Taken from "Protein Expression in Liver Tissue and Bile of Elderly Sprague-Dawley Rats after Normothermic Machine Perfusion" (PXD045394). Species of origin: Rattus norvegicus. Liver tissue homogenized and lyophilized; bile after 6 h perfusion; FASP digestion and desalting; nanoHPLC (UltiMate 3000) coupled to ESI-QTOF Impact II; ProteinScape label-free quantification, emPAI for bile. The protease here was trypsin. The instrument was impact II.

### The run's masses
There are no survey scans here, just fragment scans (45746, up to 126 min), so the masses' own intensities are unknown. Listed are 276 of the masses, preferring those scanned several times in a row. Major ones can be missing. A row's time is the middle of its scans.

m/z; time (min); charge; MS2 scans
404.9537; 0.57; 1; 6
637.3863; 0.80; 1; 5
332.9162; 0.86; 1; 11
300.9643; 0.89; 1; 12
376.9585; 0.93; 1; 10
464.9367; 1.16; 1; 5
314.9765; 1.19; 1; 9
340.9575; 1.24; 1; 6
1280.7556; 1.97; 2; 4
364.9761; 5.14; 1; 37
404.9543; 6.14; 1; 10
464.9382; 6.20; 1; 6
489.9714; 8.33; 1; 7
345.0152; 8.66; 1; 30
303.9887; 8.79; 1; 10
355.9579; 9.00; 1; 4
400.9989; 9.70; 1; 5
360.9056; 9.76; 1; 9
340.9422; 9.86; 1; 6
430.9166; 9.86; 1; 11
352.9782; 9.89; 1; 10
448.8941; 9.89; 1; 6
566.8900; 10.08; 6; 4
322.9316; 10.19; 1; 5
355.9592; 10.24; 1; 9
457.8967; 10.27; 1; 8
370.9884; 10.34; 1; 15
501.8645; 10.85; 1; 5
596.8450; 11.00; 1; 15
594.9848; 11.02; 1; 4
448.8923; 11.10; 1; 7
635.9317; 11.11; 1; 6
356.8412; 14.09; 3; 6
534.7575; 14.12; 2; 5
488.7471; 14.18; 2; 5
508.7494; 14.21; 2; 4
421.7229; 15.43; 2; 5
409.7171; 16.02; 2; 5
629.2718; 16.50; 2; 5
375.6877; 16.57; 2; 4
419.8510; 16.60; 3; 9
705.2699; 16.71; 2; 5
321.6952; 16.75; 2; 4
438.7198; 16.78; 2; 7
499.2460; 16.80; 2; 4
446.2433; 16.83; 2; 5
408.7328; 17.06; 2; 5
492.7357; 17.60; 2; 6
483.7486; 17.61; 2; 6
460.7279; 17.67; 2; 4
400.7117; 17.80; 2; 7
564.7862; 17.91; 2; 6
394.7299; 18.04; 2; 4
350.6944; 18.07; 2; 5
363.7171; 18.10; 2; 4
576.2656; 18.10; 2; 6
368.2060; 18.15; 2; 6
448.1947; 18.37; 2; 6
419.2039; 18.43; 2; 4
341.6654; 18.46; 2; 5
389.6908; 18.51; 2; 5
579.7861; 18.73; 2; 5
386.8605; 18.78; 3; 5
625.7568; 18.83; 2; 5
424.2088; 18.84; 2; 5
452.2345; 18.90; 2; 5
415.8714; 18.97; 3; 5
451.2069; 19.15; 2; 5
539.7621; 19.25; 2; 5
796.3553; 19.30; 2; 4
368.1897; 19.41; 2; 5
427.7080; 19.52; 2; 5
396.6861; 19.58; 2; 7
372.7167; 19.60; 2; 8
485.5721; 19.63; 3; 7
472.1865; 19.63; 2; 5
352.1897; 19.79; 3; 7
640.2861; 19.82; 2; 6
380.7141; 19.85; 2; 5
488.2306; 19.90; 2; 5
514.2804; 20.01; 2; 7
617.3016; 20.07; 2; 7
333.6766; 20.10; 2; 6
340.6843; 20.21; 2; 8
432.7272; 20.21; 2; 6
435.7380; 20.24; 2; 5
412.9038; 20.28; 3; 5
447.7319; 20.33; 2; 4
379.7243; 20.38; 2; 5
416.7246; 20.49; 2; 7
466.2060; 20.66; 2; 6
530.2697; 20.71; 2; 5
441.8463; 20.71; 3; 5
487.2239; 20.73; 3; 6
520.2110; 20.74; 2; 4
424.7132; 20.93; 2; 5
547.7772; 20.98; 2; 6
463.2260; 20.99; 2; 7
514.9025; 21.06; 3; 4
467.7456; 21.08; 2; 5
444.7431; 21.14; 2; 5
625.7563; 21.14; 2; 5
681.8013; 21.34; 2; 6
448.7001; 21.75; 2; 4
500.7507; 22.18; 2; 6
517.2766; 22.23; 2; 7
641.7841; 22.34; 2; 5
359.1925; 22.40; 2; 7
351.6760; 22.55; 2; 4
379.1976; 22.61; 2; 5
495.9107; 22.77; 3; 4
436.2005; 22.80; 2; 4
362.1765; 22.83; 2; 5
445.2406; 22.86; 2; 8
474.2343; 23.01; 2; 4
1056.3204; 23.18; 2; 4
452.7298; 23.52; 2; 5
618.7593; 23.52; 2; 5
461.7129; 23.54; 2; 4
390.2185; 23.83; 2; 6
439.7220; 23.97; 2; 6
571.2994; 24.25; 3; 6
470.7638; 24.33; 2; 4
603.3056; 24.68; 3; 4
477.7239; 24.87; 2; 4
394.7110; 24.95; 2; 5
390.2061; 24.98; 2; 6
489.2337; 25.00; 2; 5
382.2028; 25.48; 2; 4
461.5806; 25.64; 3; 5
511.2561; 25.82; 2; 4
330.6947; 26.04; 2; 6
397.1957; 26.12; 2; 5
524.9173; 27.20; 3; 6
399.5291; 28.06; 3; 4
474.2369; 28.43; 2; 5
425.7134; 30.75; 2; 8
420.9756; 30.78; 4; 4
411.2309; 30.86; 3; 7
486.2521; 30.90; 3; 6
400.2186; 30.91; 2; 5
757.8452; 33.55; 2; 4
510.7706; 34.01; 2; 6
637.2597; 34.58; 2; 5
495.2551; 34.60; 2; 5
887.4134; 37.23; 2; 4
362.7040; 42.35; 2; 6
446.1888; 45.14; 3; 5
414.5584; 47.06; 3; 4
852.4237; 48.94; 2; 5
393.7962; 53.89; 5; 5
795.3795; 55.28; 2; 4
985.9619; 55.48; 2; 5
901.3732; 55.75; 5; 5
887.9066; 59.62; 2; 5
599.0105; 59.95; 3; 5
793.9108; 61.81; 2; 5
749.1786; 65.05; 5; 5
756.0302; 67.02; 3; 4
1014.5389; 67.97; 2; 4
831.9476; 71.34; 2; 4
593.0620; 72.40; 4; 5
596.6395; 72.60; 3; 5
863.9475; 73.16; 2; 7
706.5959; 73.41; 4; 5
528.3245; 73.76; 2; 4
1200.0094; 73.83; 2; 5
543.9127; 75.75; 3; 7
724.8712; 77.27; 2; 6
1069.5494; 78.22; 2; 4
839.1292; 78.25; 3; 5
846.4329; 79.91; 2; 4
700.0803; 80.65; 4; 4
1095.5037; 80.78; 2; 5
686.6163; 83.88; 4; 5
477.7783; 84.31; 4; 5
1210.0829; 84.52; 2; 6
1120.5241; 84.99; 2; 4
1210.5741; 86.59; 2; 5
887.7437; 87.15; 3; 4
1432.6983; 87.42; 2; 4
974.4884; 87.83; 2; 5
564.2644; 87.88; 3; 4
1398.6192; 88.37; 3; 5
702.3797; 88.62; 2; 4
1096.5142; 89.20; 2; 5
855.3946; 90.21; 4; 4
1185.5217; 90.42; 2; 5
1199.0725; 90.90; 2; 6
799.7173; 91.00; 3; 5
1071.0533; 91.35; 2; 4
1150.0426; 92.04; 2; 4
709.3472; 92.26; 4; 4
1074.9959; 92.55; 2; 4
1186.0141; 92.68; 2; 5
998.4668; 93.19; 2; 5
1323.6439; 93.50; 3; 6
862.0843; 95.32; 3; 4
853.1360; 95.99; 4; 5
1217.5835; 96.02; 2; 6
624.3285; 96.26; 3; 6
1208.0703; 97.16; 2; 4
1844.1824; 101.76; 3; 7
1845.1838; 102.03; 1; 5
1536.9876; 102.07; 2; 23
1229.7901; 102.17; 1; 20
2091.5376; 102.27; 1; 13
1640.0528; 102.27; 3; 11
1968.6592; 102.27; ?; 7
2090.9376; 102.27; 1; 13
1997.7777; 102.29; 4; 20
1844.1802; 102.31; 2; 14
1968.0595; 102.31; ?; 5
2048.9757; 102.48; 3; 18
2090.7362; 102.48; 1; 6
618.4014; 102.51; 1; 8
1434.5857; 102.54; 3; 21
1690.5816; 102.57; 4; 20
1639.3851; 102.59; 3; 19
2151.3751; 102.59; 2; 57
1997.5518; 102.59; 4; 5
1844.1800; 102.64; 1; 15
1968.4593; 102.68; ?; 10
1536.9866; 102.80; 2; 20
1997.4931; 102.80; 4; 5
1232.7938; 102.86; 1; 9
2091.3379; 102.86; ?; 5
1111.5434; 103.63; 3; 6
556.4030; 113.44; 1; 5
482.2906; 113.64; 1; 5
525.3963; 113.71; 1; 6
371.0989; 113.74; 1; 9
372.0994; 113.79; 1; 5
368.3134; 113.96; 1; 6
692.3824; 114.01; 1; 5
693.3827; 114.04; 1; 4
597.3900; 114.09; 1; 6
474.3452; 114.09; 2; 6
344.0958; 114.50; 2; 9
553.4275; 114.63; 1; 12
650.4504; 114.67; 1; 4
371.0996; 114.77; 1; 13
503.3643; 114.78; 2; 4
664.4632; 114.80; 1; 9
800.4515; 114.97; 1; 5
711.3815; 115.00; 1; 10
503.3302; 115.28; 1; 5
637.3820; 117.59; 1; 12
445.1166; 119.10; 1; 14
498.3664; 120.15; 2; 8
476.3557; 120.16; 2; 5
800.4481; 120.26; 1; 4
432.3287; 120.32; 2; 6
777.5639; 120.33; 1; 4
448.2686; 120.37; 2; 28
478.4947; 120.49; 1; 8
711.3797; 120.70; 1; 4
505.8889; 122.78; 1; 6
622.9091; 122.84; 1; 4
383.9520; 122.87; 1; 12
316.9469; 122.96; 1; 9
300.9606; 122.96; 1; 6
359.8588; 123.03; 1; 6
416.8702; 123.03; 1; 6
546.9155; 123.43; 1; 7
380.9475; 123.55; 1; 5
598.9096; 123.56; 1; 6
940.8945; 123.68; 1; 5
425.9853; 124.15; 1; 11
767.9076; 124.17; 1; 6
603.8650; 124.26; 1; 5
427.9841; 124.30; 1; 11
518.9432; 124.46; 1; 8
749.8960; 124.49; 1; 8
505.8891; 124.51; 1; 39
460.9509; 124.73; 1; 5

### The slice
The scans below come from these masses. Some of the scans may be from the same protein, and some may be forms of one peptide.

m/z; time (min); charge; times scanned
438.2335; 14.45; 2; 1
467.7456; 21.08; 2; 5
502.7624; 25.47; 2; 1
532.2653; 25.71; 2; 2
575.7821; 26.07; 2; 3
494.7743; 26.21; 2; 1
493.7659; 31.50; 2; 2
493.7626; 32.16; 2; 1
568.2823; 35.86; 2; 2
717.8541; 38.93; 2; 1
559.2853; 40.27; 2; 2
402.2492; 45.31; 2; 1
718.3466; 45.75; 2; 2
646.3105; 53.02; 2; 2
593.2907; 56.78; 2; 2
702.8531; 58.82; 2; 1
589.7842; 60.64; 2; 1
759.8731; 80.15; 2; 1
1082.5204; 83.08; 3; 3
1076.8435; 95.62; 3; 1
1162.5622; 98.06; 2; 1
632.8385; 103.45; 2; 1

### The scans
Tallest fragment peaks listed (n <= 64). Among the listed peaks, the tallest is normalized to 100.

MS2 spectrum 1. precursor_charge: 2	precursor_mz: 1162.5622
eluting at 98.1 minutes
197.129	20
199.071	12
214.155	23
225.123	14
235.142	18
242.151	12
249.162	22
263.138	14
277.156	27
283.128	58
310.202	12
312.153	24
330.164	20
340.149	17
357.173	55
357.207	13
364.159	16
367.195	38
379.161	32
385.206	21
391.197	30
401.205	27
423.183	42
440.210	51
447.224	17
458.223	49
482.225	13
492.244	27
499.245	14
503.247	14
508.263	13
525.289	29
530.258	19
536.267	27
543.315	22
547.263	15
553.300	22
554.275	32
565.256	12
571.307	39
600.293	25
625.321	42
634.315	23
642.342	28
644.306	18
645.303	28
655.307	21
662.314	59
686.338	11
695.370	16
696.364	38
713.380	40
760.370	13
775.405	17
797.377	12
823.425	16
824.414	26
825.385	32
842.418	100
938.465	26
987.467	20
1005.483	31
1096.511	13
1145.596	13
Labelled peaks:
y2 +TY	283.128
b2 +QI	242.151
b3 +D	357.173
b4 +T	458.223
b5 +L	571.307
b6 +A	642.342
b7 +A	713.380
b8 +E	842.418
b9 +Y	1005.483
b2-NH3	225.123
b3-NH3	340.149
b4-H2O	440.210
b5-H2O	553.300
b5-NH3	554.275
b6-NH3	625.321
b7-H2O	695.370
b7-NH3	696.364
b8-H2O	824.414
b8-NH3	825.385
b9-H2O	987.467
a2	214.155
a5	543.315
YV-CO internal	235.142
YV internal	263.138
YL internal	277.156
IDT-H2O internal	312.153
IDT internal	330.164
TNY internal	379.161
LAAE internal	385.206
NYL internal	391.197
DTLA internal	401.205
YPSV internal	447.224
TNYL internal	492.244
PSVTNY internal	662.314
Match: QIDTLAAEYPSVTNYLYVTY, 90%
Protein: Carbamoyl-phosphate synthase [ammonia], mitochondrial (Cps1, P07756)

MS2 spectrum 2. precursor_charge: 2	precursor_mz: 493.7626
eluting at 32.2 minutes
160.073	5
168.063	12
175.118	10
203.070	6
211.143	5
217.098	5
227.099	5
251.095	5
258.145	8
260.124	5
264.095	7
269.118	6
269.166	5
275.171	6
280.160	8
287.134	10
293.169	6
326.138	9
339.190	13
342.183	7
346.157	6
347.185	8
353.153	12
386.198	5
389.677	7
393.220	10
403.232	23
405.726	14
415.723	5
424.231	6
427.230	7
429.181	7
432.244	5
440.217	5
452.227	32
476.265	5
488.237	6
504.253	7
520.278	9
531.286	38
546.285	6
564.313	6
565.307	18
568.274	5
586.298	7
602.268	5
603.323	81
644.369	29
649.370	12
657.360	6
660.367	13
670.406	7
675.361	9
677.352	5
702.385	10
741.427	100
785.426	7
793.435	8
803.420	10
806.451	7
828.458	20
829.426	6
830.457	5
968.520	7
Labelled peaks:
y1 +R	175.118
y3 +ID	403.232
y4 +Q	531.286
y5 +L	644.369
y6 +P	741.427
y7 +S	828.458
y3-NH3	386.198
y7-H2O++	405.726
Match: GTSPLQIDR, 99%
Protein: Carbamoyl-phosphate synthase [ammonia], mitochondrial (Cps1, P07756)

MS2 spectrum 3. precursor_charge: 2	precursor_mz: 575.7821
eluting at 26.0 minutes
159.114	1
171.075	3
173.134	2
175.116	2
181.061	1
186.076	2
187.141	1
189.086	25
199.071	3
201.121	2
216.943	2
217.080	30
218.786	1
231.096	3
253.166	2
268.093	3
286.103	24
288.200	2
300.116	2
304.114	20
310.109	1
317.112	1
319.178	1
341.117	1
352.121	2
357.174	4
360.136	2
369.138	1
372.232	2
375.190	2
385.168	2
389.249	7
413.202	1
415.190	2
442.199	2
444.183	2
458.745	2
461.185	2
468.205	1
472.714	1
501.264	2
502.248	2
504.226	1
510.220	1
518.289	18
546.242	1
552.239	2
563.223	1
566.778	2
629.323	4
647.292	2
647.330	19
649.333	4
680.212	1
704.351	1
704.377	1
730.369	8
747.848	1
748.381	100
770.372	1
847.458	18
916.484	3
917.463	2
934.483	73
Labelled peaks:
y1 +R	175.116
y2 +L	288.200
y3 +T	389.249
y4 +E	518.289
y5 +E	647.330
y6 +T	748.381
y7 +V	847.458
y8 +S	934.483
b2 +SE	217.080
b3 +S	304.114
b5 +VT	504.226
y4-NH3	501.264
y5-H2O	629.323
y6-H2O	730.369
y8-H2O	916.484
y8-NH3	917.463
y8-H2O++	458.745
b2-H2O	199.071
b3-H2O	286.103
b4-H2O	385.168
a2	189.086
prec-H2O++	566.778
VT internal	201.121
TE internal	231.096
TEE internal	360.136
TEET internal	461.185
Match: SESVTEETLR, 99%
Protein: Carbamoyl-phosphate synthase [ammonia], mitochondrial (Cps1, P07756)

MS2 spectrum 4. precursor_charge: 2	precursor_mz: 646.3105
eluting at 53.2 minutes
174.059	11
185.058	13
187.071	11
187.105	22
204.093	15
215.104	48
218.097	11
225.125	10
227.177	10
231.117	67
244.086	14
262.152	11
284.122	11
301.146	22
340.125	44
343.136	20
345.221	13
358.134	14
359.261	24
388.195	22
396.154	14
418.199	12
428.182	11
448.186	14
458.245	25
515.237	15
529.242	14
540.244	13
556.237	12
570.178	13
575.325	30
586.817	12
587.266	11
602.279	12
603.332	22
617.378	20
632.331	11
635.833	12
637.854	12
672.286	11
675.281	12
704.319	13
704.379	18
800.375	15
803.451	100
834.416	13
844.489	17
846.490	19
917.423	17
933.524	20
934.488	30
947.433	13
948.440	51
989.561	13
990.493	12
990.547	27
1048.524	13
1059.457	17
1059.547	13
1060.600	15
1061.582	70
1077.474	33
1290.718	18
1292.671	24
Labelled peaks:
y3 +IVK	359.261
y5 +DE	603.332
y7 +SL	803.451
y8 +M	934.488
y9 +N	1048.524
b3 +ENN	358.134
b3-H2O	340.125
Match: ENNMSLDEIVK, 99%
Protein: Carbamoyl-phosphate synthase [ammonia], mitochondrial (Cps1, P07756)

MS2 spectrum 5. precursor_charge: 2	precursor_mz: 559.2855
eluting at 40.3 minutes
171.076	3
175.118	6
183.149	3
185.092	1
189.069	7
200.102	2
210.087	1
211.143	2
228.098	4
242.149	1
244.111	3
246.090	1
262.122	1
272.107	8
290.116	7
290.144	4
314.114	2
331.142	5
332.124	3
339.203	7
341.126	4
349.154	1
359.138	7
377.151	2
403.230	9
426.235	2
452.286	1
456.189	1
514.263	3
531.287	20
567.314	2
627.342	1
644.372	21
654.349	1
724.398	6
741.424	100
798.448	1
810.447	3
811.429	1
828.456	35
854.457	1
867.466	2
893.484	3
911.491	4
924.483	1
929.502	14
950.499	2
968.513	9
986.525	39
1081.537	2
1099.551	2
Relative to scan 2, the neutral mass is about 131.05 Da heavier. The peaks in common include scan 2's y1, y3, y4, y5, y6 and y7.
Labelled peaks:
y1 +R	175.118
y2 +D	290.144
y3 +I	403.230
y4 +Q	531.287
y5 +L	644.372
y6 +P	741.424
y7 +S	828.456
y8 +T	929.502
y9 +G	986.525
b2 +MG	189.069
b3 +T	290.116
b4 +S	377.151
y4-NH3	514.263
y5-NH3	627.342
y6-NH3	724.398
y7-H2O	810.447
y7-NH3	811.429
y8-H2O	911.491
y9-H2O	968.513
b3-H2O	272.107
b4-H2O	359.138
b5-H2O	456.189
a3	262.122
a4	349.154
PL-CO internal	183.149
SP internal	185.092
PL internal	211.143
LQ internal	242.149
PLQ internal	339.203
SPLQ internal	426.235
PLQI internal	452.286
PLQID internal	567.314
Match: MGTSPLQIDR, 99%
Protein: Carbamoyl-phosphate synthase [ammonia], mitochondrial (Cps1, P07756)

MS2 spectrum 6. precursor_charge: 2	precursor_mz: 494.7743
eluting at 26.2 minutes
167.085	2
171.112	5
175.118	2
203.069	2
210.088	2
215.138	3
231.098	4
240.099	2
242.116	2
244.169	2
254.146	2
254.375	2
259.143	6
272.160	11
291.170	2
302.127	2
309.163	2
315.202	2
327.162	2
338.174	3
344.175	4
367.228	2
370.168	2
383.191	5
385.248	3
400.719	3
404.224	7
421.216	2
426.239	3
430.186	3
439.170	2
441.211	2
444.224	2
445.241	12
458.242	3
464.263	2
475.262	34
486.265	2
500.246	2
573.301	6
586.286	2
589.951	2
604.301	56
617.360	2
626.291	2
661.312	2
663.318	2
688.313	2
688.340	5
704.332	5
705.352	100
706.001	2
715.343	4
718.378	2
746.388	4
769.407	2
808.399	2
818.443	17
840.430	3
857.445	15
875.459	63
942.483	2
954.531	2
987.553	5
Labelled peaks:
y1 +R	175.118
y3 +QT	404.224
y4 +A	475.262
y5 +E	604.301
y6 +T	705.352
y7 +L	818.443
y8 +G	875.459
b2 +LG	171.112
b4 +LT	385.248
y2-NH3	259.143
y4-NH3	458.242
y5-H2O	586.286
y6-H2O++	344.175
y7-H2O++	400.719
y8-H2O	857.445
b4-H2O	367.228
prec-NH3++	486.265
LT internal	215.138
TE internal	231.098
GLT internal	272.160
Match: LGLTEAQTR, 99%
Protein: Carbamoyl-phosphate synthase [ammonia], mitochondrial (Cps1, P07756)

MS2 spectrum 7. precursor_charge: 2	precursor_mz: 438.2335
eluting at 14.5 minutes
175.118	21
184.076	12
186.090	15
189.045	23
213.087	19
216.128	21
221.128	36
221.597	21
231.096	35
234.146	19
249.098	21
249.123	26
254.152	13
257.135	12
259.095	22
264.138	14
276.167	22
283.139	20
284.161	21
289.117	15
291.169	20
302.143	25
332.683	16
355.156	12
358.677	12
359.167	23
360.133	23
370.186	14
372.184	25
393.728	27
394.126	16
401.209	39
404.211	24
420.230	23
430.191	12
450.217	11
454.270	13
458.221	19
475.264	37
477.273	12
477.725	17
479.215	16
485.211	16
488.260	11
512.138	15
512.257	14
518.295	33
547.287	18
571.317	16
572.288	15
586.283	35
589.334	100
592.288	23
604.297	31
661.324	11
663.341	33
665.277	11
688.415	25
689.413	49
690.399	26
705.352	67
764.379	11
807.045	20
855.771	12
Compared with scan 6, the neutral mass is about 113.08 Da lighter. Recurring here: that scan's y1, y4, y5 and y6.
Labelled peaks:
y1 +R	175.118
y2 +T	276.167
y4 +AQ	475.264
y5 +E	604.297
y6 +T	705.352
b4	401.209
y5-H2O	586.283
b3-H2O	254.152
Match: GLTEAQTR, 95%
Protein: Carbamoyl-phosphate synthase [ammonia], mitochondrial (Cps1, P07756)

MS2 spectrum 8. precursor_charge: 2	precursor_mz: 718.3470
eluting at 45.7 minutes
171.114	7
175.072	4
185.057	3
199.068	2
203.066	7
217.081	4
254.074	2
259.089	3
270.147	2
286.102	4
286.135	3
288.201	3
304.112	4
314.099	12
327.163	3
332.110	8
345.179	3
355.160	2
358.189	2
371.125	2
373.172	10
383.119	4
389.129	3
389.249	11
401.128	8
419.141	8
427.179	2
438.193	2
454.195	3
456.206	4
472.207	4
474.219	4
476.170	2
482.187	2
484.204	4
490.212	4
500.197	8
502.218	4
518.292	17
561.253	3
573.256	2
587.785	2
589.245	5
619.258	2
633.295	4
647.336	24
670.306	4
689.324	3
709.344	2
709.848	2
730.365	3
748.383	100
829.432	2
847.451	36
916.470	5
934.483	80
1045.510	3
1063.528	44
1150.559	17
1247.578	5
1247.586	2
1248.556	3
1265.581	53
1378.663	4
Relative to scan 3, the neutral mass is about 285.13 Da heavier. Shared peaks include scan 3's y2, y3, y4, y5, y6, y7 and y8. Shifted by that mass: that scan's b2 to 502.218 (b5 here), b3 to 589.245 (b6 here).
Labelled peaks:
y2 +LR	288.201
y3 +T	389.249
y4 +E	518.292
y5 +E	647.336
y6 +T	748.383
y7 +V	847.451
y8 +S	934.483
y9 +E	1063.528
y10 +S	1150.559
y11 +N(+0.98)	1265.581
y11++	633.295
y12 +L	1378.663
b2 +GL	171.114
b4 +N(+0.98)S	373.172
b5 +E	502.218
b6 +S	589.245
y6-H2O	730.365
y7-H2O	829.432
y8-H2O	916.470
y9-H2O	1045.510
y11-H2O	1247.578
y11-NH3	1248.556
b4-H2O	355.160
b5-H2O	484.204
b7-H2O	670.306
a4	345.179
a5	474.219
a6	561.253
prec-H2O++	709.344
N(+0.98)S-CO internal	175.072
N(+0.98)S-H2O internal	185.057
N(+0.98)S internal	203.066
SE internal	217.081
SES-H2O internal	286.102
SES internal	304.112
N(+0.98)SE-H2O internal	314.099
N(+0.98)SE internal	332.110
N(+0.98)SES internal	419.141
prec-H2O++ isotope	709.848
Match: GLN(+0.98)SESVTEETLR, 99%
Protein: Carbamoyl-phosphate synthase [ammonia], mitochondrial (Cps1, P07756)

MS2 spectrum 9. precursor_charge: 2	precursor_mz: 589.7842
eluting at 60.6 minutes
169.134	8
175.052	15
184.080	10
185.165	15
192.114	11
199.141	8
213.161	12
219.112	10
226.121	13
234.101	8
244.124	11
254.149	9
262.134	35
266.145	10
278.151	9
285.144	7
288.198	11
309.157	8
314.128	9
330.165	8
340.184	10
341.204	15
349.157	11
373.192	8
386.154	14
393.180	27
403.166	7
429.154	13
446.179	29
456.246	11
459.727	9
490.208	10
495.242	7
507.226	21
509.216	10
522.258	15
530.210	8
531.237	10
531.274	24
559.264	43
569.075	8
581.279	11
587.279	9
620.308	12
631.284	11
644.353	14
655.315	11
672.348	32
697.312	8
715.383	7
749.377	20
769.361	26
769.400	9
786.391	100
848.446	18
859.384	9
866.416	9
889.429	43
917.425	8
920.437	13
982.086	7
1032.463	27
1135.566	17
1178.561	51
Labelled peaks:
y3 +MDK	393.180
y4 +N	507.226
y5 +L	620.308
b1 +(+43.01)-M	175.052
b3 +RD	446.179
b4 +I	559.264
b5 +L	672.348
b6 +N	786.391
b7 +M	917.425
b8 +D	1032.463
y6-H2O	715.383
b2-NH3	314.128
b3-NH3	429.154
b5-NH3	655.315
b6-NH3	769.361
a5	644.353
prec-NH3++	581.279
prec	1178.561
DILN internal	456.246
Match: (+43.01)-MRDILNMDK, 85%; or something unlisted, 15%
Protein: Carbamoyl-phosphate synthase [ammonia], mitochondrial (Cps1, P07756)

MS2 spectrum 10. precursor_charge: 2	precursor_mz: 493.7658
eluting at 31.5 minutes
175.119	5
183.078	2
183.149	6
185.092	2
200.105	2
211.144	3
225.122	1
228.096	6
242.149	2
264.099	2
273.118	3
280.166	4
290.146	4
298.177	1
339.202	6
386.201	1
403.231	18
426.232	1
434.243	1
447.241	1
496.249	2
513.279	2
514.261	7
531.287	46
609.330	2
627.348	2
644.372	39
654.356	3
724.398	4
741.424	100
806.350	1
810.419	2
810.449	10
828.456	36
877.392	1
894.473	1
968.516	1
Same precursor as scan 2. The peaks in common include scan 2's y1, y3, y4, y5, y6 and y7.
Labelled peaks:
y1 +R	175.119
y2 +D	290.146
y3 +I	403.231
y4 +Q	531.287
y5 +L	644.372
y6 +P	741.424
y7 +S	828.456
y2-NH3	273.118
y3-NH3	386.201
y4-H2O	513.279
y4-NH3	514.261
y5-NH3	627.348
y6-NH3	724.398
y7-H2O	810.449
b3-H2O	228.096
PL-CO internal	183.149
SP internal	185.092
PL internal	211.144
LQ internal	242.149
SPL-H2O internal	280.166
SPL internal	298.177
PLQ internal	339.202
SPLQ internal	426.232
Match: GTSPLQIDR, 99%
Protein: Carbamoyl-phosphate synthase [ammonia], mitochondrial (Cps1, P07756)

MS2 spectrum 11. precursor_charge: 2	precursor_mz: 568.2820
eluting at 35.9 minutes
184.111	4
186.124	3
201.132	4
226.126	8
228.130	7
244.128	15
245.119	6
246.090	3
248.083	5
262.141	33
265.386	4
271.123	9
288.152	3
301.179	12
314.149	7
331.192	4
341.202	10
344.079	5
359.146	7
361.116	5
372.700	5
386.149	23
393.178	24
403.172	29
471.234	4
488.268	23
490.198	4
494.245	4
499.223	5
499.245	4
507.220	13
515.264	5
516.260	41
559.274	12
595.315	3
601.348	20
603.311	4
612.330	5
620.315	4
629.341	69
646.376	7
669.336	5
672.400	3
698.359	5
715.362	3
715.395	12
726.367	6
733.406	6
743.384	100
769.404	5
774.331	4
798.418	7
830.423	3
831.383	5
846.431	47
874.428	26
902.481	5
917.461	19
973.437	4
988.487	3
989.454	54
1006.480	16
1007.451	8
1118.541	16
Compared with scan 9, the neutral mass is about 43.00 Da lighter. Shared peaks include that scan's y3, y4 and y5. Moved by the same mass: scan 9's b3 to 403.172, b4 to 516.260, b5 to 629.341, b6 to 743.384, b7 to 874.428.
Labelled peaks:
y2 +DK	262.141
y3 +M	393.178
y4 +N	507.220
y5 +L	620.315
y6 +I	733.406
b2 +MR	288.152
b3 +D	403.172
b4 +I	516.260
b5 +L	629.341
b6 +N	743.384
b7 +M	874.428
b8 +D	989.454
y2-H2O	244.128
y4-NH3	490.198
y7-H2O	830.423
y7-NH3	831.383
y8-NH3++	494.245
b2-NH3	271.123
b3-NH3	386.149
b6-NH3	726.367
a4	488.268
a5	601.348
a6	715.395
a7	846.431
prec-H2O++	559.274
NM internal	246.090
NMD internal	361.116
Match: MRDILNMDK, 99%
Protein: Carbamoyl-phosphate synthase [ammonia], mitochondrial (Cps1, P07756)

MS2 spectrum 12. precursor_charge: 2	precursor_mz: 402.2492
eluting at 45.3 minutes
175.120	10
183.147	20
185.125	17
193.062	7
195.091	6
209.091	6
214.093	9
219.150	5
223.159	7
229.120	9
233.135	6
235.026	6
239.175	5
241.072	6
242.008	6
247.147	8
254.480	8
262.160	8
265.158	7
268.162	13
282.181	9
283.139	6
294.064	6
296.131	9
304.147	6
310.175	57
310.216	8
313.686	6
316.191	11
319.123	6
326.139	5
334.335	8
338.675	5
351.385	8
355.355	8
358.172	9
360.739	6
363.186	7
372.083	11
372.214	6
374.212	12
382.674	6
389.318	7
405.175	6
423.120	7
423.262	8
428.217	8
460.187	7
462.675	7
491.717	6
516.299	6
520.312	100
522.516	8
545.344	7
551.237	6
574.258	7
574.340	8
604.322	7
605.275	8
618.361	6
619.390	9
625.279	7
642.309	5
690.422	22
Labelled peaks:
y2 +YK	310.175
y3 +L	423.262
y4 +P	520.312
y5 +V	619.390
y6 +A	690.422
b2 +LA	185.125
VPL internal	310.216
Match: LAVPLYK, 90%
Protein: Carbamoyl-phosphate synthase [ammonia], mitochondrial (Cps1, P07756)

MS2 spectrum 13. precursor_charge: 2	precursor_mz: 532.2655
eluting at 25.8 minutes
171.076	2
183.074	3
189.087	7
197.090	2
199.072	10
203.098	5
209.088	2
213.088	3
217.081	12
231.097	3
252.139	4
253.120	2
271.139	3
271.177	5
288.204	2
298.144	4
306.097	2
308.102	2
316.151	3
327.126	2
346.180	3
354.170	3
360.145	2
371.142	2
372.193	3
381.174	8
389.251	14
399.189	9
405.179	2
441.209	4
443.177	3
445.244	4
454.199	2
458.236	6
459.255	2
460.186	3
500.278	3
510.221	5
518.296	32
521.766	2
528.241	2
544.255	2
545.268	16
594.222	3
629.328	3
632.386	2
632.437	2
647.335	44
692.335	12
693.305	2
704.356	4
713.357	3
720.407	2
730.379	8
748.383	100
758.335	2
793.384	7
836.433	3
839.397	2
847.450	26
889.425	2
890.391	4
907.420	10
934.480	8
Compared with scan 3, the neutral mass is about 87.03 Da lighter. Shared peaks include scan 3's y2, y3, y4, y5, y6, y7 and y8. Moved by the same mass: scan 3's b3 to 217.081 (b2 here).
Labelled peaks:
y2 +LR	288.204
y3 +T	389.251
y4 +E	518.296
y5 +E	647.335
y6 +T	748.383
y7 +V	847.450
y8 +S	934.480
b2 +ES	217.081
b3 +V	316.151
b8	889.425
y2-NH3	271.177
y4-H2O	500.278
y5-H2O	629.328
y6-H2O	730.379
b2-H2O	199.072
b3-H2O	298.144
b4-H2O	399.189
a2	189.087
TE-H2O internal	213.088
TE internal	231.097
Match: ESVTEETLR, 99%
Protein: Carbamoyl-phosphate synthase [ammonia], mitochondrial (Cps1, P07756)

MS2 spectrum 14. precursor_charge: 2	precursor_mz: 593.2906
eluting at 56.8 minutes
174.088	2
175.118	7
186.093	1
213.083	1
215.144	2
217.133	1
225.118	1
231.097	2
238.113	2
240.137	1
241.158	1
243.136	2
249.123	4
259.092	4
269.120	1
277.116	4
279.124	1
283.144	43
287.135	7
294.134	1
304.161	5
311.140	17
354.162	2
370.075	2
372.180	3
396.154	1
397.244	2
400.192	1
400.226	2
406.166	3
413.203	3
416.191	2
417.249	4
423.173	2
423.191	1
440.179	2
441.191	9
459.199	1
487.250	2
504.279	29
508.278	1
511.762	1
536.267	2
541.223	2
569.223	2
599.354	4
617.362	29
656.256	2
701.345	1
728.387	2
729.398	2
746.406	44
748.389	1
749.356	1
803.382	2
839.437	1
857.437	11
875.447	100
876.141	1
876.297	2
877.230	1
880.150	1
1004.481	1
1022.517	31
Labelled peaks:
y1 +R	175.118
y2 +E	304.161
y3 +L	417.249
y4 +S	504.279
y5 +L	617.362
y6 +E	746.406
y7 +E	875.447
y8 +F	1022.517
y8++	511.762
b2 +YF	311.140
b3 +E	440.179
b4 +E	569.223
y2-NH3	287.135
y4-NH3	487.250
y5-H2O	599.354
y6-H2O	728.387
y7-H2O	857.437
a2	283.144
EE-CO internal	231.097
EL internal	243.136
FE-CO internal	249.123
EE internal	259.092
FE internal	277.116
EEL internal	372.180
Match: YFEELSLER, 99%
Protein: Carbamoyl-phosphate synthase [ammonia], mitochondrial (Cps1, P07756)

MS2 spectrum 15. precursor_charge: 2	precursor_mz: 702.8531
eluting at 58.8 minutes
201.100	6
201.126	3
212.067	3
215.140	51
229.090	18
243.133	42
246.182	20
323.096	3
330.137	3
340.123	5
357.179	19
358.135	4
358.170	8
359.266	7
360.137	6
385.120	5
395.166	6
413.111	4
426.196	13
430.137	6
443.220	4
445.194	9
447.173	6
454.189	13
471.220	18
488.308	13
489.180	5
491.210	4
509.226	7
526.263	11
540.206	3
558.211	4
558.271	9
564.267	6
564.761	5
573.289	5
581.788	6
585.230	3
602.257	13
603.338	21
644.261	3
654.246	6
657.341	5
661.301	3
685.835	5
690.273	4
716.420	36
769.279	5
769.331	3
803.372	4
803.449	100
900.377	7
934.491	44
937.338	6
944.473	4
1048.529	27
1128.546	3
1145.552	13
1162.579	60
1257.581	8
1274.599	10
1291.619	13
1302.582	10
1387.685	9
Against scan 4, this peptide measures about 113.09 Da heavier. The peaks in common include that scan's y3, y5, y7, y8 and y9. Shifted by that mass: scan 4's b3 to 471.220 (b4 here).
Labelled peaks:
y2 +VK	246.182
y3 +I	359.266
y4 +E	488.308
y5 +D	603.338
y6 +L	716.420
y7 +S	803.449
y8 +M	934.491
y9 +N	1048.529
y10 +N	1162.579
y10++	581.788
y11 +E	1291.619
b2 +LE	243.133
b3 +N	357.179
b4 +N	471.220
b5 +M	602.257
y10-NH3	1145.552
y11-NH3	1274.599
b4-NH3	454.189
b5-NH3	585.230
b8-NH3	900.377
a2	215.140
ENN-H2O internal	340.123
ENN internal	358.135
SLDE internal	445.194
Match: LENNMSLDEIVK, 99%
Protein: Carbamoyl-phosphate synthase [ammonia], mitochondrial (Cps1, P07756)

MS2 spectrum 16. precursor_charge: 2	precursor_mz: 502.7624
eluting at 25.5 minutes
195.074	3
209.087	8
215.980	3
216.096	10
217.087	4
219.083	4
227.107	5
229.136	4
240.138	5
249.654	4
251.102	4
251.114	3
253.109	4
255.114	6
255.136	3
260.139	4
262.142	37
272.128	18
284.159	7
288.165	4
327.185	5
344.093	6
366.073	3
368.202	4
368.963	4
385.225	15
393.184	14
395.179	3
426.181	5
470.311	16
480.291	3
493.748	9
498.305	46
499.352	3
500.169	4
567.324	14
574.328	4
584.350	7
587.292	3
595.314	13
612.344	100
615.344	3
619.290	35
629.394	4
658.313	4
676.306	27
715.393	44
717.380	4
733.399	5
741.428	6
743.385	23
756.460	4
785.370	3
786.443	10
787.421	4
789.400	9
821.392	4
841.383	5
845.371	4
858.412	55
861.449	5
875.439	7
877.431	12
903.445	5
Against scan 11, this peptide measures about 131.04 Da lighter. The peaks in common include that scan's y2, y3 and y6. Moved by the same mass: that scan's b4 to 385.225 (b3 here), b5 to 498.305 (b4 here), b6 to 612.344 (b5 here), b7 to 743.385 (b6 here), b8 to 858.412 (b7 here).
Labelled peaks:
y2 +DK	262.142
y3 +M	393.184
y6 +ILN	733.399
b3 +RDI	385.225
b4 +L	498.305
b4++	249.654
b5 +N	612.344
b6 +M	743.385
b7 +D	858.412
y6-H2O	715.393
b2-NH3	255.114
b4-H2O	480.291
b5-NH3	595.314
b7-NH3	841.383
a4	470.311
a5	584.350
Match: RDILNMDK, 98%
Protein: Carbamoyl-phosphate synthase [ammonia], mitochondrial (Cps1, P07756)

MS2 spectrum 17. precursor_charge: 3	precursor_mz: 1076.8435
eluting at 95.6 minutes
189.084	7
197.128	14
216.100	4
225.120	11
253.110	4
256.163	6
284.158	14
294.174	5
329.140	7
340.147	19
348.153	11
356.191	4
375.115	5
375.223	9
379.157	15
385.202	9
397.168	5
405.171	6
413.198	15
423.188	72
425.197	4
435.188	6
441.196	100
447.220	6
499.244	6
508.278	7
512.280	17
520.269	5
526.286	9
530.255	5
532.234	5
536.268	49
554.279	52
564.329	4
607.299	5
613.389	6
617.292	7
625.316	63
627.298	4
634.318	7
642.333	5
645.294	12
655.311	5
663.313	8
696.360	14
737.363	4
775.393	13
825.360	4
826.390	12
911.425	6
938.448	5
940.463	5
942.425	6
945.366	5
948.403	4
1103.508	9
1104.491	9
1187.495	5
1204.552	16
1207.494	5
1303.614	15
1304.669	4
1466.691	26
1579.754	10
Labelled peaks:
y3 +DIK	375.223
y4 +H	512.280
y6++ +QE	385.202
y7 +G	826.390
y8 +N	940.463
y9 +Y	1103.508
y10 +T	1204.552
y11 +V	1303.614
y12 +Y	1466.691
y13 +L	1579.754
b2 +(-17.03)-QI	225.120
b3 +D	340.147
b4 +T	441.196
b5 +L	554.279
b6 +A	625.316
b7 +A	696.360
b4-H2O	423.188
b5-H2O	536.268
b6-H2O	607.299
a2	197.128
a4	413.198
a5	526.286
LAA internal	256.163
PSV internal	284.158
YPS internal	348.153
TNY internal	379.157
AAEY internal	435.188
YPSV internal	447.220
Match: (-17.03)-QIDTLAAEYPSVTNYLYVTYNGQEHDIK, 99%
Protein: Carbamoyl-phosphate synthase [ammonia], mitochondrial (Cps1, P07756)

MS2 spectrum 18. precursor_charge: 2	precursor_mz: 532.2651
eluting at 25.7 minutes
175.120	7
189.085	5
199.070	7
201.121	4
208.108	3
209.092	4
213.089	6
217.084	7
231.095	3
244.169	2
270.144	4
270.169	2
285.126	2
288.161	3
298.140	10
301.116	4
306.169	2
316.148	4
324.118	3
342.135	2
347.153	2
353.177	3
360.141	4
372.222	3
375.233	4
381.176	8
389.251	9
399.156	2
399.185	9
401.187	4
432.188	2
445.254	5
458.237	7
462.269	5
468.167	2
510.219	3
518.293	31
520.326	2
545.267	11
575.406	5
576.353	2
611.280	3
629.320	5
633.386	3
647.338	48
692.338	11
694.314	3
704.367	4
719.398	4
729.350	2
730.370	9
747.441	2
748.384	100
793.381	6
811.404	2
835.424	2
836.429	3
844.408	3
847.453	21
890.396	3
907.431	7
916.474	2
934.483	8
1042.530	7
Same precursor as scan 13 and at about the same time. The peaks in common include scan 13's b2, b3, y3, y4, y5, y6, y7 and y8.
Labelled peaks:
y1 +R	175.120
y3 +TL	389.251
y4 +E	518.293
y5 +E	647.338
y6 +T	748.384
y7 +V	847.453
y8 +S	934.483
b2 +ES	217.084
b3 +V	316.148
y3-NH3	372.222
y5-H2O	629.320
y6-H2O	730.370
y8-H2O	916.474
b2-H2O	199.070
b3-H2O	298.140
b4-H2O	399.185
a2	189.085
TEE internal	360.141
Match: ESVTEETLR, 99%
Protein: Carbamoyl-phosphate synthase [ammonia], mitochondrial (Cps1, P07756)

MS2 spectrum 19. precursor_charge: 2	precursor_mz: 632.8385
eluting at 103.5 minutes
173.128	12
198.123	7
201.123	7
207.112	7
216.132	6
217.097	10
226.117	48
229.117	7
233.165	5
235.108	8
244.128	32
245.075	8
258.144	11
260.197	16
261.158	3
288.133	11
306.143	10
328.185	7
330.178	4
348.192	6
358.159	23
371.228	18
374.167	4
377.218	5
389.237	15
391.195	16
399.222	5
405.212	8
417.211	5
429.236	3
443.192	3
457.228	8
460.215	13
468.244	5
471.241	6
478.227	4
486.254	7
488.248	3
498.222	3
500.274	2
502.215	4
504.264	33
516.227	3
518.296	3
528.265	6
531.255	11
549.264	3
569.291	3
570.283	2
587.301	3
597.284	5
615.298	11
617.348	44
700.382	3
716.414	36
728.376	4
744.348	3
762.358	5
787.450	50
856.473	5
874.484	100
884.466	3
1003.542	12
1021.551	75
Labelled peaks:
y2 +LK	260.197
y3 +E	389.237
y4 +D	504.264
y5 +L	617.348
y6 +V	716.414
y7 +A	787.450
y8 +S	874.484
y9 +F	1021.551
b2 +(+43.01)-SI	244.128
b3 +F	391.195
b4 +S	478.227
b5 +A	549.264
y3-H2O	371.228
y4-H2O	486.254
y8-H2O	856.473
y8-NH3++	429.236
y9-H2O	1003.542
b2-H2O	226.117
b4-H2O	460.215
b5-H2O	531.255
a2	216.132
LD-CO internal	201.123
FS-CO internal	207.112
FS-H2O internal	217.097
LD internal	229.117
IF-CO internal	233.165
FS internal	235.108
DE internal	245.075
SAV internal	258.144
IF internal	261.158
FSA-H2O internal	288.133
FSA internal	306.143
VLD internal	328.185
IFS-H2O internal	330.178
IFS internal	348.192
LDE internal	358.159
AVLD internal	399.222
FSAV internal	405.212
VLDE internal	457.228
LDEL internal	471.241
Match: (+43.01)-SIFSAVLDELK, 90%
Protein: Carbamoyl-phosphate synthase [ammonia], mitochondrial (Cps1, P07756)

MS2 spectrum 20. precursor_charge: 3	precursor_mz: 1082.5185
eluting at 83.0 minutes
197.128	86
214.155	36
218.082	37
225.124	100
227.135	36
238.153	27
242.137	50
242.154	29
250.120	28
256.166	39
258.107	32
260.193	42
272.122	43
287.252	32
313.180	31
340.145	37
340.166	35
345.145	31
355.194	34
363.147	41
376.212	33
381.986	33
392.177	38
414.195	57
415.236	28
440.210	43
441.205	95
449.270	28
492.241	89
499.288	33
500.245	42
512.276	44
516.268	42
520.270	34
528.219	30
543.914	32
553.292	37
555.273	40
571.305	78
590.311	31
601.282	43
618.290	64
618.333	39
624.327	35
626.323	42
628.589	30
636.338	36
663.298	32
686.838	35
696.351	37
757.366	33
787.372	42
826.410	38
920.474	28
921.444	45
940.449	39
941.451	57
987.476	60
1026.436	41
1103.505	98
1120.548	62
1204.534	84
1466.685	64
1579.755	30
Relative to scan 17, this peptide measures about 17.02 Da heavier. Shared peaks include that scan's y4, y8, y9, y10, y12 and y13. Shifted by that mass: scan 17's b5 to 571.305.
Labelled peaks:
y2 +IK	260.193
y4 +HD	512.276
y7 +GQE	826.410
y8 +N	940.449
y9 +Y	1103.505
y10 +T	1204.534
y12 +YV	1466.685
y13 +L	1579.755
b2 +QI	242.154
b5 +DTL	571.305
b2-NH3	225.124
b3-NH3	340.145
b4-H2O	440.210
b4-NH3	441.205
b5-H2O	553.292
b6-H2O	624.327
b7-NH3	696.351
b9-H2O	987.476
a2	214.155
LAA internal	256.166
AAE internal	272.122
TNYL internal	492.241
Match: QIDTLAAEYPSVTNYLYVTYNGQEHDIK, 90%
Protein: Carbamoyl-phosphate synthase [ammonia], mitochondrial (Cps1, P07756)

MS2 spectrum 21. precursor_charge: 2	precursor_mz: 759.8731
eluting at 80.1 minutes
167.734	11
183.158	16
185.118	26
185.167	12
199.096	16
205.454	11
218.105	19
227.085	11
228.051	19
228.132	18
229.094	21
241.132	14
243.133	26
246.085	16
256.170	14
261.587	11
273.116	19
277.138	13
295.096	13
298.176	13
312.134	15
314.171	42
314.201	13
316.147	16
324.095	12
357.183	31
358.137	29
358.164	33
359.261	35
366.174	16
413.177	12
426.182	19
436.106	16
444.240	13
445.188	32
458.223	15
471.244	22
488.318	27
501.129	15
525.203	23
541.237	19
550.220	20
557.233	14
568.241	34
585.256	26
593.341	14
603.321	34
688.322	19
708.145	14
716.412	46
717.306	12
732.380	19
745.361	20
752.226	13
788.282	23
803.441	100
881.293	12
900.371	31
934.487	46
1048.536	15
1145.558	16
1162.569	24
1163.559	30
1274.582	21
Relative to scan 15, the neutral mass is about 114.04 Da heavier. Shared peaks include that scan's y3, y6, y7, y8, y9 and y10. Moved by the same mass: scan 15's b2 to 357.183 (b3 here), b4 to 585.256 (b5 here).
Labelled peaks:
y3 +IVK	359.261
y5 +DE	603.321
y6 +L	716.412
y7 +S	803.441
y8 +M	934.487
y9 +N	1048.536
y10 +N	1162.569
b2 +(+43.01)-AL	228.132
b3 +E	357.183
b5 +NN	585.256
y10-NH3	1145.558
y11-NH3	1274.582
b5-NH3	568.241
SLD internal	316.147
SLDE internal	445.188
LDEI internal	471.244
Match: (+43.01)-ALENNMSLDEIVK, 85%; or something unlisted, 15%
Protein: Carbamoyl-phosphate synthase [ammonia], mitochondrial (Cps1, P07756)

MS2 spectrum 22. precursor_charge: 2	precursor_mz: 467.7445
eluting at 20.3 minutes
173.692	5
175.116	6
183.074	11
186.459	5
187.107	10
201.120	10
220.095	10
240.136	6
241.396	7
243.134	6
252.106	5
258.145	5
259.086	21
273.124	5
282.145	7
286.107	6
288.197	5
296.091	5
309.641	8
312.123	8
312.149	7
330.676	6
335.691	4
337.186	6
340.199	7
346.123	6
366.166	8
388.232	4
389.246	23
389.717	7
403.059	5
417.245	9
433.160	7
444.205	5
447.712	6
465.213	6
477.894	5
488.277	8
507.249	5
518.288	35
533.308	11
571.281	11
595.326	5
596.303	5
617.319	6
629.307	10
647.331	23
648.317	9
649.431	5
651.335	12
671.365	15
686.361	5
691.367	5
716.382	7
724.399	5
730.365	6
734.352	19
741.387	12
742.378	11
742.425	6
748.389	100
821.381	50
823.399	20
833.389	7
Compared with scan 18, the neutral mass is about 129.04 Da lighter. Shared peaks include that scan's y1, y3, y4, y5 and y6. Shifted by that mass: scan 18's b3 to 187.107 (b2 here).
Labelled peaks:
y1 +R	175.116
y2 +L	288.197
y3 +T	389.246
y4 +E	518.288
y5 +E	647.331
y6 +T	748.389
b2 +SV	187.107
y6-H2O	730.365
Match: SVTEETLR, 99%
Protein: Carbamoyl-phosphate synthase [ammonia], mitochondrial (Cps1, P07756)

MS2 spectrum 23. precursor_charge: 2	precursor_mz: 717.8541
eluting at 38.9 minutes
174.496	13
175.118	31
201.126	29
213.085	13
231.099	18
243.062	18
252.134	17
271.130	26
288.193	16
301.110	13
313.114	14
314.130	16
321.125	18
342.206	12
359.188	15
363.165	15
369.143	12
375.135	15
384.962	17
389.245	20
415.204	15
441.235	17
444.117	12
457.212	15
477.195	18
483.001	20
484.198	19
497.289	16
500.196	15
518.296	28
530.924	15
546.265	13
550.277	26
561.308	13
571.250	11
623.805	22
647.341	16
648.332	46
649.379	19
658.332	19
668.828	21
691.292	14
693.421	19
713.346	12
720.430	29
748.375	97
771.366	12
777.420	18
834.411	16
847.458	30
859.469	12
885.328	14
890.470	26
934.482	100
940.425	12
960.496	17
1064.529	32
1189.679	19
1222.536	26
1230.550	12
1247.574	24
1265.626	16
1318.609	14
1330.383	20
Relative to scan 8, the neutral mass is about 0.99 Da lighter. Shared peaks include scan 8's y3, y4, y5, y6, y7 and y8.
Labelled peaks:
y1 +R	175.118
y3 +TL	389.245
y4 +E	518.296
y5 +E	647.341
y6 +T	748.375
y7 +V	847.458
y8 +S	934.482
y11-NH3	1247.574
y11-H2O++	623.805
b5-NH3	484.198
b8-NH3	771.366
Match: GLNSESVTEETLR, 99%
Protein: Carbamoyl-phosphate synthase [ammonia], mitochondrial (Cps1, P07756)

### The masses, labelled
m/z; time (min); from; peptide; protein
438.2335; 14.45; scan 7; GLTEAQTR; Cps1
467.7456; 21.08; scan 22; SVTEETLR; Cps1
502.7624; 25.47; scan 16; RDILNMDK; Cps1
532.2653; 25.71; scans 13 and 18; ESVTEETLR; Cps1
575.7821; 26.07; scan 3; SESVTEETLR; Cps1
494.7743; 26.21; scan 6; LGLTEAQTR; Cps1
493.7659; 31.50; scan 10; GTSPLQIDR; Cps1
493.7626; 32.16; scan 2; GTSPLQIDR; Cps1
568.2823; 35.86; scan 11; MRDILNMDK; Cps1
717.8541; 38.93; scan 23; GLNSESVTEETLR; Cps1
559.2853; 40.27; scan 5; MGTSPLQIDR; Cps1
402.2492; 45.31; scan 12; LAVPLYK; Cps1
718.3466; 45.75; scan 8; GLN(+0.98)SESVTEETLR; Cps1
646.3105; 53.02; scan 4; ENNMSLDEIVK; Cps1
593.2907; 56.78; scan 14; YFEELSLER; Cps1
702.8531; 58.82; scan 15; LENNMSLDEIVK; Cps1
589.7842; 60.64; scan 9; (+43.01)-MRDILNMDK; Cps1
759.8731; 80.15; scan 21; (+43.01)-ALENNMSLDEIVK; Cps1
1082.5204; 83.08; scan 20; QIDTLAAEYPSVTNYLYVTYNGQEHDIK; Cps1
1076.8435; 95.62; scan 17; (-17.03)-QIDTLAAEYPSVTNYLYVTYNGQEHDIK; Cps1
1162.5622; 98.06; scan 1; QIDTLAAEYPSVTNYLYVTY; Cps1
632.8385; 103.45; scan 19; (+43.01)-SIFSAVLDELK; Cps1

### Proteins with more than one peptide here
- Scans 1, 2, 3, 4, 5, 6, 7, 8, 9, 10, 11, 12, 13, 14, 15, 16, 17, 18, 19, 20, 21, 22 and 23: 18 peptides of Carbamoyl-phosphate synthase [ammonia], mitochondrial (Cps1, P07756). These scans cover residues 857-869, 881-889, 893-905, 921-929, 943-970, 1031-1039, 1064-1070, 1076-1085 and 1090-1100 of its 1500 residues.